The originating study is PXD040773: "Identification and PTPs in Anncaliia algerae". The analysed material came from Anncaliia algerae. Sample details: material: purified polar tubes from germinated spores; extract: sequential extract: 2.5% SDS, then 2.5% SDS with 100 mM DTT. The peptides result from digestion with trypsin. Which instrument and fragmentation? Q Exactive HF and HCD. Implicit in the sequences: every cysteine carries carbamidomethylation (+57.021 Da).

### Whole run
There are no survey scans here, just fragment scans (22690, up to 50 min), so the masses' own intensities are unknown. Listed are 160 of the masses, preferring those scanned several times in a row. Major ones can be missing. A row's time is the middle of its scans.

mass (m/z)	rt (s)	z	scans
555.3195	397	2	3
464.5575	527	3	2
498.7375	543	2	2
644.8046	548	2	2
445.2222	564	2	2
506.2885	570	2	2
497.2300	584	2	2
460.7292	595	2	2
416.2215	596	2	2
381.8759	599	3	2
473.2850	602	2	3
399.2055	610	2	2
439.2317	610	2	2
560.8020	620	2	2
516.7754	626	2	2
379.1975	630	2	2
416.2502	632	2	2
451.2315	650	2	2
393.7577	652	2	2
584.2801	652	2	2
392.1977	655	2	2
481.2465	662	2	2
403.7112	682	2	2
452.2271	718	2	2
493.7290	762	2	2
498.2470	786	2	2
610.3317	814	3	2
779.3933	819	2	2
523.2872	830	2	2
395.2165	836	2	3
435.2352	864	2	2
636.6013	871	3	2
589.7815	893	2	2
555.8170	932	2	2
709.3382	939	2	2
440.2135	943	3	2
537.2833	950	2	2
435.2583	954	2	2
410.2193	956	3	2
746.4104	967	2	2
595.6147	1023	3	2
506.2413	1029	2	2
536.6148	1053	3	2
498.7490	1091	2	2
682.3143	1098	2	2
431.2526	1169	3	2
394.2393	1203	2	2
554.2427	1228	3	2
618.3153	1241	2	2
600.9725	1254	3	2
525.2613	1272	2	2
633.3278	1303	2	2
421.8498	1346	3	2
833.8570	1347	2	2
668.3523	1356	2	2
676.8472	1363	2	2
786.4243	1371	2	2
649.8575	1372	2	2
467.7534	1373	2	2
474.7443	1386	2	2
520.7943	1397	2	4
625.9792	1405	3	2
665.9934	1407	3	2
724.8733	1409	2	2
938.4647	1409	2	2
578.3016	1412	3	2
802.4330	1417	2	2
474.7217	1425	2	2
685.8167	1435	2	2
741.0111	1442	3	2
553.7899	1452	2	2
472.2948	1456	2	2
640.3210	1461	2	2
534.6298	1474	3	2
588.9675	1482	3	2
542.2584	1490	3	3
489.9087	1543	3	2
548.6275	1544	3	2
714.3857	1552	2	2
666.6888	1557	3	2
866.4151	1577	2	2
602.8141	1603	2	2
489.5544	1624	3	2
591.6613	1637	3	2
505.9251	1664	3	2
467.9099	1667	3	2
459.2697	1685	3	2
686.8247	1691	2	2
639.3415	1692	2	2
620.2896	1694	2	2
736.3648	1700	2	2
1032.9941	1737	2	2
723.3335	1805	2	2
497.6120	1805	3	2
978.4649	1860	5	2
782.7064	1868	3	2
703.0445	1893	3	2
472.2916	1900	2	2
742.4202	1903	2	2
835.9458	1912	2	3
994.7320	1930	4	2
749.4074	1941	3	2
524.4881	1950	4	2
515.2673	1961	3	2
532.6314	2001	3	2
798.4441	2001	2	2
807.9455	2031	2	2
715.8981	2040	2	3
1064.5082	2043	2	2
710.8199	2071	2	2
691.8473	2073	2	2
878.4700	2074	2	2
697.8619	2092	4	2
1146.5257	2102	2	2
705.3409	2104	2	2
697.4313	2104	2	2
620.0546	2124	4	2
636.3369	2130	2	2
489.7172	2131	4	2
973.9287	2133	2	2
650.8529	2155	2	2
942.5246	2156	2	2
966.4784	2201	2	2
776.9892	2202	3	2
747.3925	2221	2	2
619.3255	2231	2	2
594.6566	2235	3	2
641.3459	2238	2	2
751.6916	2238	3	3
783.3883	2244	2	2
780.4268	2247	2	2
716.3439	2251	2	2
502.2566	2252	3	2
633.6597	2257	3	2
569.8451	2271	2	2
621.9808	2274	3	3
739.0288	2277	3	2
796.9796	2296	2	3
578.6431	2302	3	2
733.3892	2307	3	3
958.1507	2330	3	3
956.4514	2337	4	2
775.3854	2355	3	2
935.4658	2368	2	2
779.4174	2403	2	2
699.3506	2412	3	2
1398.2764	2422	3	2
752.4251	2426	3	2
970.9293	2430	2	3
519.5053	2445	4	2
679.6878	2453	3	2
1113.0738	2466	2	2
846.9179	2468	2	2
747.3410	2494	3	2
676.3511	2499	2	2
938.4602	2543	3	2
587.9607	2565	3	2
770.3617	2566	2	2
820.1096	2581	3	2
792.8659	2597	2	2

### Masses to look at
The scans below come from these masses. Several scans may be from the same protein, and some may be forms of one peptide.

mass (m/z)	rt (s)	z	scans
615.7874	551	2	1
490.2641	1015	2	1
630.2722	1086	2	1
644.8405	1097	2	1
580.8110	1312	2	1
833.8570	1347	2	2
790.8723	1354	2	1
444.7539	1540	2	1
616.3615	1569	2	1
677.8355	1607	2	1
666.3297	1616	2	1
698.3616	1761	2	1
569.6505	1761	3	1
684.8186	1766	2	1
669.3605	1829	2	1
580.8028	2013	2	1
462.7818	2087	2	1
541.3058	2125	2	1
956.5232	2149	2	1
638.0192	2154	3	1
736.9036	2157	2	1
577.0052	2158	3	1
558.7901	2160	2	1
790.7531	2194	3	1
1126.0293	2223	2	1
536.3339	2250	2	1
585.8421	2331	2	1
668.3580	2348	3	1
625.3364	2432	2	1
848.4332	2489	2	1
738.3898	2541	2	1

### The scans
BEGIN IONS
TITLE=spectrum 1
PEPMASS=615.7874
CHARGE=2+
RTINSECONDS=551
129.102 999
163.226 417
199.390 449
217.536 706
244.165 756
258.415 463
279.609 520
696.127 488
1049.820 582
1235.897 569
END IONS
Marked peaks: y2 +PK at 244.165, y1-H2O at 129.102
Interpretation: KPEDCEDLPK (0.60); or other (0.40)

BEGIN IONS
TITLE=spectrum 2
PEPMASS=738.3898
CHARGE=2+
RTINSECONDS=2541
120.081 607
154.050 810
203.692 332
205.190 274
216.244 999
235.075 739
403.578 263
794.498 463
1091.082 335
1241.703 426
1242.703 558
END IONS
Marked peaks: y6 at 794.498, y10 at 1241.703, b2 +SM(ox) at 235.075, immonium F at 120.081, y10 M+1 at 1242.703
Interpretation: SM(ox)FSNVLFFLVR (0.60); or other (0.40)

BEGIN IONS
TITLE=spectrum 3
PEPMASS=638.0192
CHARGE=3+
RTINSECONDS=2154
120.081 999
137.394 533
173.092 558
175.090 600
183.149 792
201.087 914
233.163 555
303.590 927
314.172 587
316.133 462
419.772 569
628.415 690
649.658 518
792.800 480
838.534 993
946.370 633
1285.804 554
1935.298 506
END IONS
Marked peaks: y6 at 628.415, y8 +PI at 838.534, y8++ at 419.772, b2 +AE at 201.087, b3 +L at 314.172, a2 at 173.092
Interpretation: AELIYNPDGTPIAVLTPK (0.60); or other (0.40)

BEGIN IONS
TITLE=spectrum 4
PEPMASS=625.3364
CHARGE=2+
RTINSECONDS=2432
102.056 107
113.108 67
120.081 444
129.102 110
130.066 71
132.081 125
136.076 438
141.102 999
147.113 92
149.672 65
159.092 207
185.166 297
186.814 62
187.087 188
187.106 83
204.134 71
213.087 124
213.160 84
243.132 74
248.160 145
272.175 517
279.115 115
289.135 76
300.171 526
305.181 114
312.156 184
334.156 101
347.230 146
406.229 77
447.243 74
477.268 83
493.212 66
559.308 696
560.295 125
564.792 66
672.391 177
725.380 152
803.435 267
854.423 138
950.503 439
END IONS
Marked peaks: y1 +K at 147.113, y2 +T at 248.160, y3 +V at 347.230, y5 +PD at 559.308, y6 +L at 672.391, y7 +M at 803.435, y8 +F at 950.503, b2 +IW at 300.171, b3 +F at 447.243, y1-H2O at 129.102, a2 at 272.175, int. PD at 213.087, int. FM at 279.115, int. PDV at 312.156, int. WF at 334.156, immonium F at 120.081, immonium W at 159.092
Interpretation: IWFMLPDVTK (0.99)

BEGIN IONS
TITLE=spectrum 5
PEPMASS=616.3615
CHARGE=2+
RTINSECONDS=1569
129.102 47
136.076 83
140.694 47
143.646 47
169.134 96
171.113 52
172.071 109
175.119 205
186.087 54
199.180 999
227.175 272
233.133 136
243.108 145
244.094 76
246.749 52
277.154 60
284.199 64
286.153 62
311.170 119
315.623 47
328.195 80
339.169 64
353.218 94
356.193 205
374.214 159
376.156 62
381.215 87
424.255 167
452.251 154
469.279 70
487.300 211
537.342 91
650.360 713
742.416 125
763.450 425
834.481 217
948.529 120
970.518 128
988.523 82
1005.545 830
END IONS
Marked peaks: y1 +R at 175.119, y3 +AQ at 374.214, y4 +L at 487.300, y5 +Y at 650.360, y6 +I at 763.450, y7 +A at 834.481, y8 +N at 948.529, y9 +G at 1005.545, b2 +LL at 227.175, b3 +G at 284.199, b5 +NA at 469.279, y2-NH3 at 286.153, y9-NH3 at 988.523, b4-NH3 at 381.215, b5-NH3 at 452.251, a2 at 199.180, int. LG at 171.113, int. GN at 172.071, int. NA at 186.087, int. GNA at 243.108, int. IY at 277.154, int. LGNA at 356.193, immonium Y at 136.076
Interpretation: LLGNAIYLAQR (0.99)

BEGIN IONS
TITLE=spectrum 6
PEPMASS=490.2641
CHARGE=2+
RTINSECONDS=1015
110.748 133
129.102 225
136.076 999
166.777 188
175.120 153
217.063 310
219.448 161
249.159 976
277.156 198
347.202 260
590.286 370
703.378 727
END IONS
Marked peaks: y1 +R at 175.120, y3 +AT at 347.202, y5 +NE at 590.286, y6 +L at 703.378, b2 +YL at 277.156, a2 at 249.159, immonium Y at 136.076
Interpretation: YLLNEATR (0.99)

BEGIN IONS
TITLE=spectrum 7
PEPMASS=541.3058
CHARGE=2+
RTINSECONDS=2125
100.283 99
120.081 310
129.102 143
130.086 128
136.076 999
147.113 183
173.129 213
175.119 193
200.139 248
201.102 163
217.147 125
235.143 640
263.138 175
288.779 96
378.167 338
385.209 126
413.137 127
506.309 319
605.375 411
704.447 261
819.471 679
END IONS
Marked peaks: y1 +R at 175.119, y4 +ALF at 506.309, y5 +V at 605.375, y6 +V at 704.447, y7 +D at 819.471, b2 +VY at 263.138, b3 +D at 378.167, a2 at 235.143, int. DVVA at 385.209, immonium F at 120.081, immonium Y at 136.076
Interpretation: VYDVVALFR (0.99)

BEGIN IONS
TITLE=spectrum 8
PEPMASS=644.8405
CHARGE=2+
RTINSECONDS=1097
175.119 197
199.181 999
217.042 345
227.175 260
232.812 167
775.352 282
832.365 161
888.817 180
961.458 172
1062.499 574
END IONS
Marked peaks: y1 +R at 175.119, y6 at 775.352, y8 +SV at 961.458, y9 +T at 1062.499, b2 +II at 227.175, a2 at 199.181
Interpretation: IITSVENEVER (0.90)

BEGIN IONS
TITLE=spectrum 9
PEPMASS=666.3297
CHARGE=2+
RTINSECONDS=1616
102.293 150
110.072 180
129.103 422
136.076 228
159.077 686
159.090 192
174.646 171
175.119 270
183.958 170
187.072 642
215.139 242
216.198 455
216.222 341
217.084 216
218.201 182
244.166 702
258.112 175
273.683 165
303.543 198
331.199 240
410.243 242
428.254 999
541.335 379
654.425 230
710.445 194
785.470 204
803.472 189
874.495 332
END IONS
Marked peaks: y2 +PK at 244.166, y3 +S at 331.199, y4 +P at 428.254, y5 +L at 541.335, y6 +L at 654.425, y7 +M at 785.470, b2 +DA at 187.072, y1-H2O at 129.103, y4-H2O at 410.243, a2 at 159.077, int. SE at 217.084
Interpretation: DASGSEMLLPSPK (0.99)

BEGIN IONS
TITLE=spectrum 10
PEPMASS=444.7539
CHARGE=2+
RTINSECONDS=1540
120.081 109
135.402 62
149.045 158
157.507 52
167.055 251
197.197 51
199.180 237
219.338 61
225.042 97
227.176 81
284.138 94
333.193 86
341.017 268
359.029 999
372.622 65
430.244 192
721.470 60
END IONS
Marked peaks: y2 +WK at 333.193, y3 +P at 430.244, b2 +IL at 227.176, a2 at 199.180
Interpretation: ILMTPWK (0.95)

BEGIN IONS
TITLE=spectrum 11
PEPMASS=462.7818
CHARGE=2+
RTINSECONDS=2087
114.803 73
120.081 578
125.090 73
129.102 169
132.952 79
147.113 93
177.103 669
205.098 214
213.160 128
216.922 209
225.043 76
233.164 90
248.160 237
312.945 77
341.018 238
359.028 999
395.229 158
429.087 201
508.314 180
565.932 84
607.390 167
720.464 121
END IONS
Marked peaks: y1 +K at 147.113, y2 +T at 248.160, y3 +F at 395.229, y4 +L at 508.314, y5 +V at 607.390, y6 +L at 720.464, b2 +GF at 205.098, y1-H2O at 129.102, a2 at 177.103, int. LV at 213.160, immonium F at 120.081
Interpretation: GFLVLFTK (0.99)

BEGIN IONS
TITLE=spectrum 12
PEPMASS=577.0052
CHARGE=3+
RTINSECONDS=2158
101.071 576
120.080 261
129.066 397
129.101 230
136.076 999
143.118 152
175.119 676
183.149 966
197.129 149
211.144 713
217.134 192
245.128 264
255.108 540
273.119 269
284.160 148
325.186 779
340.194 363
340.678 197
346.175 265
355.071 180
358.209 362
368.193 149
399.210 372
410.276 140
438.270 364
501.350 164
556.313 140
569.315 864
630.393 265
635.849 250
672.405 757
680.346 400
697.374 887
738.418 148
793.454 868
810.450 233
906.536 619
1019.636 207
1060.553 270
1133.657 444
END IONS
Marked peaks: y1 +R at 175.119, y4 +VVK at 501.350, y5 +E at 630.393, y6 +Y at 793.454, y7 +L at 906.536, y9 +NL at 1133.657, y11++ +PL at 672.405, b2 +GA at 129.066, b4 +SG at 273.119, b4-H2O at 255.108, b5-H2O at 368.193, a2 at 101.071, int. IP-CO at 183.149, int. IP at 211.144, int. PLN at 325.186, int. IPLN at 438.270, immonium Y at 136.076
Interpretation: GASGIPLNLLYEVVKR (0.99)

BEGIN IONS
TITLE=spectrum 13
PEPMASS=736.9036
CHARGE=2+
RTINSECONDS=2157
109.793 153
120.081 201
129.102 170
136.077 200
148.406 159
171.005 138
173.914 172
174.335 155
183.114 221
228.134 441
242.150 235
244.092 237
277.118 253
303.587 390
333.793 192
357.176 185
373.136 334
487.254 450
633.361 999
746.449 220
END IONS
Marked peaks: y5 at 633.361, y6 +I at 746.449, b2 +LN at 228.134, b3 +E at 357.176, y1-H2O at 129.102, int. NEE at 373.136, int. PFIE at 487.254, immonium F at 120.081
Interpretation: LNEEIQIPFIEK (0.90)

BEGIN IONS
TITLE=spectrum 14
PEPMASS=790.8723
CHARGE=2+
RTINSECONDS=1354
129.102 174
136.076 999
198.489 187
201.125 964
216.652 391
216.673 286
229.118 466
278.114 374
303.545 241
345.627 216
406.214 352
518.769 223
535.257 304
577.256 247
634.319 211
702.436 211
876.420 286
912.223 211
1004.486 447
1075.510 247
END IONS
Marked peaks: y4 at 406.214, y5 +E at 535.257, y6 +V at 634.319, y8 +QN at 876.420, y10 +GA at 1004.486, y11 +A at 1075.510, b2 +DI at 229.118, b5 +YNA at 577.256, y1-H2O at 129.102, a2 at 201.125, int. YN at 278.114, immonium Y at 136.076
Interpretation: DIYNAGAQNVEAGMK (0.99)

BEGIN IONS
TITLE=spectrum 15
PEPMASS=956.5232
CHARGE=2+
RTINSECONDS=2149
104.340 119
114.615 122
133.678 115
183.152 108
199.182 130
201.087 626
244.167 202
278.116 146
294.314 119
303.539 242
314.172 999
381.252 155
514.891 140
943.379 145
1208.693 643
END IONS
Marked peaks: y2 +PK at 244.167, y12 at 1208.693, b2 +AE at 201.087, b3 +L at 314.172, int. YN at 278.116, int. PIAV at 381.252
Interpretation: AELIYNPDGTPIAVLTPK (0.60); or other (0.40)

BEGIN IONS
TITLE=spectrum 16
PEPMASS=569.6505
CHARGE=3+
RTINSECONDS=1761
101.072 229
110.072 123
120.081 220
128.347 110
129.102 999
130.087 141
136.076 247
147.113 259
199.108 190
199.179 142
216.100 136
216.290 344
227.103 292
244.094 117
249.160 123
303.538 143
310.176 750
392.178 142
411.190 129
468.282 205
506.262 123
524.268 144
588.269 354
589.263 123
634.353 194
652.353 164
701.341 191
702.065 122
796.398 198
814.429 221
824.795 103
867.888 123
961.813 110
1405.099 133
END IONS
Marked peaks: y1 +K at 147.113, y2 +Y at 310.176, y4 +YD at 588.269, y5 +I at 701.341, y6 +I at 814.429, b4 at 468.282, y1-H2O at 129.102, y1-NH3 at 130.087, b6-H2O at 634.353, int. IYD at 392.178, int. PEPS at 411.190, int. PEPSL at 524.268, immonium Q at 101.072, immonium Y at 136.076
Interpretation: KIPEPSLQIIYDYK (0.90)

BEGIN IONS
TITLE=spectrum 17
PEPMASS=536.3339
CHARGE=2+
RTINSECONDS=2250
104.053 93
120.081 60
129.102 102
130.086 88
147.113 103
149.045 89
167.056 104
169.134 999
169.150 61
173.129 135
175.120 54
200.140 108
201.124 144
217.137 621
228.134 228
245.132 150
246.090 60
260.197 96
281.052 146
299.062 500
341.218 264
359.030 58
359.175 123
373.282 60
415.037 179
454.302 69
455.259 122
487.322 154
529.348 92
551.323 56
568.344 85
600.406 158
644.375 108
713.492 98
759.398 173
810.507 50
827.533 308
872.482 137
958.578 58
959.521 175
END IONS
Marked peaks: y1 +K at 147.113, y2 +L at 260.197, y3 +I at 373.282, y4 +N at 487.322, y5 +L at 600.406, y6 +L at 713.492, y7 +N at 827.533, y8 +M at 958.578, b2 +LM at 245.132, b3 +N at 359.175, y1-H2O at 129.102, y1-NH3 at 130.086, y7-NH3 at 810.507, a2 at 217.137, int. NLL at 341.218, int. LLNI at 454.302, int. NLLN at 455.259, immonium M at 104.053
Interpretation: LMNLLNILK (0.99)

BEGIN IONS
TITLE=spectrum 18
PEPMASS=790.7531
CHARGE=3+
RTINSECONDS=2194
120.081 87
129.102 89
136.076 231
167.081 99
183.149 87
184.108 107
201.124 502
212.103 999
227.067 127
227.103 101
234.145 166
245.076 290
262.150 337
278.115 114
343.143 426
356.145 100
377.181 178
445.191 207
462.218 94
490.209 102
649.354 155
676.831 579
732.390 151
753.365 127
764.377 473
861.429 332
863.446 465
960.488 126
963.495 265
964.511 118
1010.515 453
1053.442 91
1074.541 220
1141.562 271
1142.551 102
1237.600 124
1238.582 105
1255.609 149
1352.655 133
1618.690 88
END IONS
Marked peaks: -
Interpretation: no reliable match

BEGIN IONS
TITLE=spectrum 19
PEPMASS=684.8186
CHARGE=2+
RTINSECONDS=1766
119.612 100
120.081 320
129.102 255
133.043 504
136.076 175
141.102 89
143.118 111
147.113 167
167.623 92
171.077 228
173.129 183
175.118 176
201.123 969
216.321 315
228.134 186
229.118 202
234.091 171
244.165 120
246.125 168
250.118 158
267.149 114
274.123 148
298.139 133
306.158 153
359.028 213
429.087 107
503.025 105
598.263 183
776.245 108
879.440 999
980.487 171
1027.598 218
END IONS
Marked peaks: y1 +R at 175.118, y2 +M at 306.158, y4 +YE at 598.263, y7 +PAI at 879.440, y8 +T at 980.487, b2 +DI at 229.118, a2 at 201.123, int. IC-CO at 246.125, int. IC at 274.123, immonium C(cam) at 133.043, immonium Y at 136.076
Interpretation: DICTPAIYEMR (0.99)

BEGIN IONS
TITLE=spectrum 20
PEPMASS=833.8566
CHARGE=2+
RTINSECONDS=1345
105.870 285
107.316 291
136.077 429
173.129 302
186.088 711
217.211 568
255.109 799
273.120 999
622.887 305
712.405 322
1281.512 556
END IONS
Marked peaks: y10 at 1281.512, b2 +AN at 186.088, b3 +S at 273.120, b3-H2O at 255.109, immonium Y at 136.077
Interpretation: ANSIYSDNYEMTMK (0.60); or other (0.40)

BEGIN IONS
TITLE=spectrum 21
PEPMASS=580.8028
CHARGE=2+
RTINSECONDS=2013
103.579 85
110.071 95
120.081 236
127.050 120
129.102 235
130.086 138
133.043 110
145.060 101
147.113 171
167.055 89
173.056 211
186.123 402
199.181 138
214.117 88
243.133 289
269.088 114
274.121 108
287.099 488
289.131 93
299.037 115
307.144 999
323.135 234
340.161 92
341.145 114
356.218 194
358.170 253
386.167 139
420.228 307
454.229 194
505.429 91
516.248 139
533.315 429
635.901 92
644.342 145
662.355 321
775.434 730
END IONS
Marked peaks: y1 +K at 147.113, y2 +C at 307.144, y3 +L at 420.228, y4 +L at 533.315, y5 +E at 662.355, y6 +L at 775.434, b2 +GD at 173.056, b3 +N at 287.099, b4 +V at 386.167, y1-H2O at 129.102, y1-NH3 at 130.086, y2-H2O at 289.131, y5-H2O at 644.342, b3-H2O at 269.088, a2 at 145.060, a4 at 358.170, int. NV-CO at 186.123, int. NV at 214.117, int. LE at 243.133, int. LC at 274.121, int. LEL at 356.218, int. ELLC at 516.248, immonium C(cam) at 133.043
Interpretation: GDNVLELLCK (0.99)

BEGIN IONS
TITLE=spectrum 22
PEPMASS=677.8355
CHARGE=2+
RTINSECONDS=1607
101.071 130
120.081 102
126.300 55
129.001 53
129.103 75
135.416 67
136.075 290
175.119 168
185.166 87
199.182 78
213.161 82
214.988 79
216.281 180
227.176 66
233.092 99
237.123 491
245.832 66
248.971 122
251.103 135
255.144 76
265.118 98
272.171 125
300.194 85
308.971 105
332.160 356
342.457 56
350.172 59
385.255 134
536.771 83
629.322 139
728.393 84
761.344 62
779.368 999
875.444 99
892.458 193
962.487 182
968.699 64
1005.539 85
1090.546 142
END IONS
Marked peaks: y1 +R at 175.119, y2 +P at 272.171, y3 +I at 385.255, y5 +ED at 629.322, y6 +V at 728.393, y8 +SF at 962.487, y9 +Q at 1090.546, b2 +TY at 265.118, y2-NH3 at 255.144, y9-H2O++ at 536.771, a2 at 237.123, immonium Q at 101.071, immonium F at 120.081, immonium Y at 136.075
Interpretation: TYQSFVEDIPR (0.99)

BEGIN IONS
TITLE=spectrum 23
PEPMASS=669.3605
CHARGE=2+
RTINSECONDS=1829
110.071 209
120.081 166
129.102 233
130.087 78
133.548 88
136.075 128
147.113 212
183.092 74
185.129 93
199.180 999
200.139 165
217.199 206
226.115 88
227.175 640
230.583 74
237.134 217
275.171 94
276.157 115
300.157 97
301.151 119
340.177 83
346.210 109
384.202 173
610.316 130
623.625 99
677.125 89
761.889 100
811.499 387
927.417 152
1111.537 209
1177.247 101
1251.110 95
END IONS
Marked peaks: y1 +K at 147.113, y2 +Q at 275.171, y3 +A at 346.210, y5 +TY at 610.316, y8 +DAM at 927.417, y10 +LA at 1111.537, b2 +LI at 227.175, y1-H2O at 129.102, y1-NH3 at 130.087, a2 at 199.180, int. LA at 185.129, int. LAD at 300.157, immonium Y at 136.075
Interpretation: LILADAMTYAQK (0.99)

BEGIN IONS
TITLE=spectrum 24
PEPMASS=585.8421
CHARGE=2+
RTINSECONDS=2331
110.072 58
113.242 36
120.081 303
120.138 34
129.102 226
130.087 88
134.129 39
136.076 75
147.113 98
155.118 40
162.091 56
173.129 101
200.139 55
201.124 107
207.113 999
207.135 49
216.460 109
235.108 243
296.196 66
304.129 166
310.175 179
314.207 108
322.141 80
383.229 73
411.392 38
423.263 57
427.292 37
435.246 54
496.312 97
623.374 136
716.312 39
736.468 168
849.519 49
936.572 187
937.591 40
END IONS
Marked peaks: y1 +K at 147.113, y2 +Y at 310.175, y3 +I at 423.263, y5 +SL at 623.374, y6 +I at 736.468, y8 +SI at 936.572, b2 +SF at 235.108, b3 +S at 322.141, y1-H2O at 129.102, y1-NH3 at 130.087, b3-H2O at 304.129, a2 at 207.113, int. SI-CO at 173.129, int. SI at 201.124, int. SII-H2O at 296.196, int. SII at 314.207, int. IISL at 427.292, immonium F at 120.081, immonium Y at 136.076
Interpretation: SFSIISLIYK (0.99)

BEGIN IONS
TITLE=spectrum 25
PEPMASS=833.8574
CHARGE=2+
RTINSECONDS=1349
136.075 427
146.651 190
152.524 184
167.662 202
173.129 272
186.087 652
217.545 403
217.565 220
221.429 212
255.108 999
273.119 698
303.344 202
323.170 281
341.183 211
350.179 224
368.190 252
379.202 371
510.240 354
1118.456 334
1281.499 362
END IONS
Marked peaks: y3 +TMK at 379.202, y4 +M at 510.240, y9 at 1118.456, y10 +Y at 1281.499, b2 +AN at 186.087, b3 +S at 273.119, b3-H2O at 255.108, b4-H2O at 368.190, immonium Y at 136.075
Interpretation: ANSIYSDNYEMTMK (0.90)

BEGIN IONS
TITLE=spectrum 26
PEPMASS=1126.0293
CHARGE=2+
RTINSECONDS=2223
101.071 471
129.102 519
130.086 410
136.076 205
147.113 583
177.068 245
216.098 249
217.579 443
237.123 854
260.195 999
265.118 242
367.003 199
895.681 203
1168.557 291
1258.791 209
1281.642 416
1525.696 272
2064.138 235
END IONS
Compared with scan 22, this peptide measures about 896.39 Da heavier. Shared peaks include that scan's b2. Moved by the same mass: scan 22's y2 to 1168.557 (y9 here), y3 to 1281.642 (y10 here), y5 to 1525.696 (y12 here).
Marked peaks: y1 +K at 147.113, y2 +L at 260.195, y9 at 1168.557, y10 +I at 1281.642, y12 +ED at 1525.696, b2 +TY at 265.118, y1-H2O at 129.102, y1-NH3 at 130.086, a2 at 237.123, int. QS at 216.098, immonium Q at 101.071, immonium Y at 136.076
Interpretation: TYQSFVEDIPRDYFDDLK (0.90)

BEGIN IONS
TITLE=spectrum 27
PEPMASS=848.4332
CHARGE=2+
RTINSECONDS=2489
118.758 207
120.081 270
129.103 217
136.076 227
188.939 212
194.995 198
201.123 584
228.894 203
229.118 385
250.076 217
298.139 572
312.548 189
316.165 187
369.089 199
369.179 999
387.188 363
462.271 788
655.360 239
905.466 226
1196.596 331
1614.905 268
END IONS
Marked peaks: y4 at 462.271, y8 at 905.466, y10 +YQ at 1196.596, b2 +DL at 229.118, b4 +SA at 387.188, y1-H2O at 129.103, b3-H2O at 298.139, b4-H2O at 369.179, a2 at 201.123, int. PFA at 316.165, immonium F at 120.081, immonium Y at 136.076
Interpretation: DLSAIYQNLSEPFAK (0.90)

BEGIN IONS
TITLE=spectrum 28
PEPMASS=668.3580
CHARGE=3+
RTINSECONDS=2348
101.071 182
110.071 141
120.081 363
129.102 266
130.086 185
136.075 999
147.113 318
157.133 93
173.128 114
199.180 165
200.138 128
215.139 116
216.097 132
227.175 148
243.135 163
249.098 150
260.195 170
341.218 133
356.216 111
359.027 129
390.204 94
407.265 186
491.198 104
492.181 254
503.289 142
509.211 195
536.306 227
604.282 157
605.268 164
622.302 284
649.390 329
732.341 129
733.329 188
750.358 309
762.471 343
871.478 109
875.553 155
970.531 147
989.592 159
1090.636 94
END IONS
Marked peaks: y1 +K at 147.113, y2 +L at 260.195, y3 +F at 407.265, y4 +E at 536.306, y5 +I at 649.390, y6 +L at 762.471, y7 +L at 875.553, y8 +N at 989.592, y9 +T at 1090.636, b4 at 509.211, b5 +I at 622.302, b6 +Q at 750.358, y1-H2O at 129.102, y1-NH3 at 130.086, b2-NH3 at 249.098, b4-H2O at 491.198, b4-NH3 at 492.181, b5-H2O at 604.282, b5-NH3 at 605.268, b6-H2O at 732.341, b6-NH3 at 733.329, a1 at 101.071, int. LL-CO at 199.180, int. EI-CO at 215.139, int. TN at 216.097, int. LL at 227.175, int. EI at 243.135, int. NLL at 341.218, int. LIE at 356.216, int. IEF at 390.204, immonium H at 110.071, immonium F at 120.081, immonium Y at 136.075
Interpretation: QHNEIQYTNLLIEFLK (0.99)

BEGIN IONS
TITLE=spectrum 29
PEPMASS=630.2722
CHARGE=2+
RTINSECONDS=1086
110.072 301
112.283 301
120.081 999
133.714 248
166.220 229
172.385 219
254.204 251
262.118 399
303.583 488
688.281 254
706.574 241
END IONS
Marked peaks: b2 +FN at 262.118, immonium F at 120.081
Interpretation: FNFNAEETCK (0.60); or other (0.40)

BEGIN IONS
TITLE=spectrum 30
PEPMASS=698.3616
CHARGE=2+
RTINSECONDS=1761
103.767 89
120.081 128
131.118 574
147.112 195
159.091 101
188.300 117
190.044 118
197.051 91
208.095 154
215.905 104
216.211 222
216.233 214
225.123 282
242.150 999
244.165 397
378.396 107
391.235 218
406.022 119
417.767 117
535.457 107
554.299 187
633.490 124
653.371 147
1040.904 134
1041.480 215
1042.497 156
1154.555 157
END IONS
Marked peaks: y1 +K at 147.112, y2 +P at 244.165, y3 +F at 391.235, y4 +Y at 554.299, y5 +V at 653.371, y9 at 1041.480, y10 +I at 1154.555, b2 +LQ at 242.150, b2-NH3 at 225.123, immonium F at 120.081
Interpretation: LQISDGEVYFPK (0.99)

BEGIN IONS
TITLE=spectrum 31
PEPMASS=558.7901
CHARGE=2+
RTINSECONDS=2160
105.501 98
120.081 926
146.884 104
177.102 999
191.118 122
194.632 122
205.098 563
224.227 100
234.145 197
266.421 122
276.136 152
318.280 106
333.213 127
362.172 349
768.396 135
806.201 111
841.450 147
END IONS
Marked peaks: y2 +SK at 234.145, y3 +V at 333.213, y7 at 841.450, b2 +GF at 205.098, b3 +A at 276.136, a2 at 177.102, int. FVD at 362.172, immonium F at 120.081
Interpretation: GFAFVDFVSK (0.90)

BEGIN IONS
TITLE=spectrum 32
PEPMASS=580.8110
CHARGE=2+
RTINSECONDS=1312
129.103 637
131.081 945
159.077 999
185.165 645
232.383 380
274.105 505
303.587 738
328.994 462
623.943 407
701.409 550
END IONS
Marked peaks: y7 at 701.409, b2 +SA at 159.077, b3 +D at 274.105, y1-H2O at 129.103, a2 at 131.081
Interpretation: SADSVDVALVGK (0.90)

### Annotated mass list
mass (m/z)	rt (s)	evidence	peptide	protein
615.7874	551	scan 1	KPEDCEDLPK (uncertain)	Bromo domain-containing protein (A0A059EYC7), if the peptide is right
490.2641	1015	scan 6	YLLNEATR	Uncharacterized protein (A0A059F404)
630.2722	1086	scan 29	FNFNAEETCK (uncertain)	Uncharacterized protein (A0A059F4G8), if the peptide is right
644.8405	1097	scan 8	IITSVENEVER	Uncharacterized protein (A0A059F4G8)
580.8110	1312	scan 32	SADSVDVALVGK	leucyl aminopeptidase (A0A059EWH2)
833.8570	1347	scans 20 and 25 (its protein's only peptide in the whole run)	ANSIYSDNYEMTMK	60S ribosomal protein L8 (A0A059EX71) (rests on one peptide)
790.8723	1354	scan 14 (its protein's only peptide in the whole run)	DIYNAGAQNVEAGMK	Major facilitator superfamily (MFS) profile domain-containing protein (A0A059EZ85) (rests on one peptide)
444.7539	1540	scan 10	ILMTPWK	Bromo domain-containing protein (A0A059EYC7)
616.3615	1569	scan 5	LLGNAIYLAQR	Bromo domain-containing protein (A0A059EYC7)
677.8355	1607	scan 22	TYQSFVEDIPR	Uncharacterized protein (A0A059EZH6)
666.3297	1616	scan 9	DASGSEMLLPSPK	Bromo domain-containing protein (A0A059EYC7)
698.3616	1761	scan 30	LQISDGEVYFPK	Bromo domain-containing protein (A0A059EYC7)
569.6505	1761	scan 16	KIPEPSLQIIYDYK	Bromo domain-containing protein (A0A059EYC7)
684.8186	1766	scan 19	DICTPAIYEMR	Uncharacterized protein (A0A059EZH6)
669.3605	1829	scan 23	LILADAMTYAQK	leucyl aminopeptidase (A0A059EWH2)
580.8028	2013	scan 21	GDNVLELLCK	Uncharacterized protein (A0A059F404)
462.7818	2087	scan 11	GFLVLFTK	leucyl aminopeptidase (A0A059EWH2)
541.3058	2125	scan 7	VYDVVALFR	MIF4G domain-containing protein (A0A059F233)
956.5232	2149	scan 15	AELIYNPDGTPIAVLTPK (uncertain)	Bromo domain-containing protein (A0A059EYC7), if the peptide is right
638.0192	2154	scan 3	AELIYNPDGTPIAVLTPK (uncertain)	Bromo domain-containing protein (A0A059EYC7), if the peptide is right
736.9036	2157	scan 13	LNEEIQIPFIEK	Uncharacterized protein (A0A059F4G8)
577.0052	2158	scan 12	GASGIPLNLLYEVVKR	leucyl aminopeptidase (A0A059EWH2)
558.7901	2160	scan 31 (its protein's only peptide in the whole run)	GFAFVDFVSK	RRM domain-containing protein (A0A059F094) (rests on one peptide)
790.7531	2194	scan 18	not assigned	-
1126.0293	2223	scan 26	TYQSFVEDIPRDYFDDLK	Uncharacterized protein (A0A059EZH6)
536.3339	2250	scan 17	LMNLLNILK	Uncharacterized protein (A0A059F4G8)
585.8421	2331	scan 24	SFSIISLIYK	Uncharacterized protein (A0A059F4G8)
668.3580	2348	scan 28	QHNEIQYTNLLIEFLK	Uncharacterized protein (A0A059F4G8)
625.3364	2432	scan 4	IWFMLPDVTK	GOLD domain-containing protein (A0A059F2F6)
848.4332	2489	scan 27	DLSAIYQNLSEPFAK	Bromo domain-containing protein (A0A059EYC7)
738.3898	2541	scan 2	SM(ox)FSNVLFFLVR (uncertain)	Uncharacterized protein (A0A059EZH6), if the peptide is right

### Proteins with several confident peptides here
- Scans 5, 9, 10, 16, 27 and 30: 6 peptides of Bromo domain-containing protein (H312_02738, A0A059EYC7). These scans cover residues 716-727, 765-777, 807-813, 1046-1059 and 1077-1102 of its 1156 residues. Scans 1, 3 and 15 may belong here too.
- Scans 6 and 21: 2 peptides of Uncharacterized protein (H312_00736, A0A059F404). These scans cover residues 331-338 and 349-358 of its 540 residues.
- Scans 8, 13, 17, 24 and 28: 5 peptides of Uncharacterized protein (H312_00474, A0A059F4G8). These scans cover residues 16-26, 425-433, 502-511, 546-557 and 596-611 of its 749 residues. Scan 29 may belong here too.
- Scans 11, 12, 23 and 32: 4 peptides of leucyl aminopeptidase (H312_03374, A0A059EWH2). These scans cover residues 16-23, 228-239, 326-337 and 454-469 of its 475 residues.
- Scans 19, 22 and 26: 3 peptides of Uncharacterized protein (H312_02172, A0A059EZH6). These scans cover residues 19-36 and 114-124 of its 173 residues. Scan 2 may belong here too.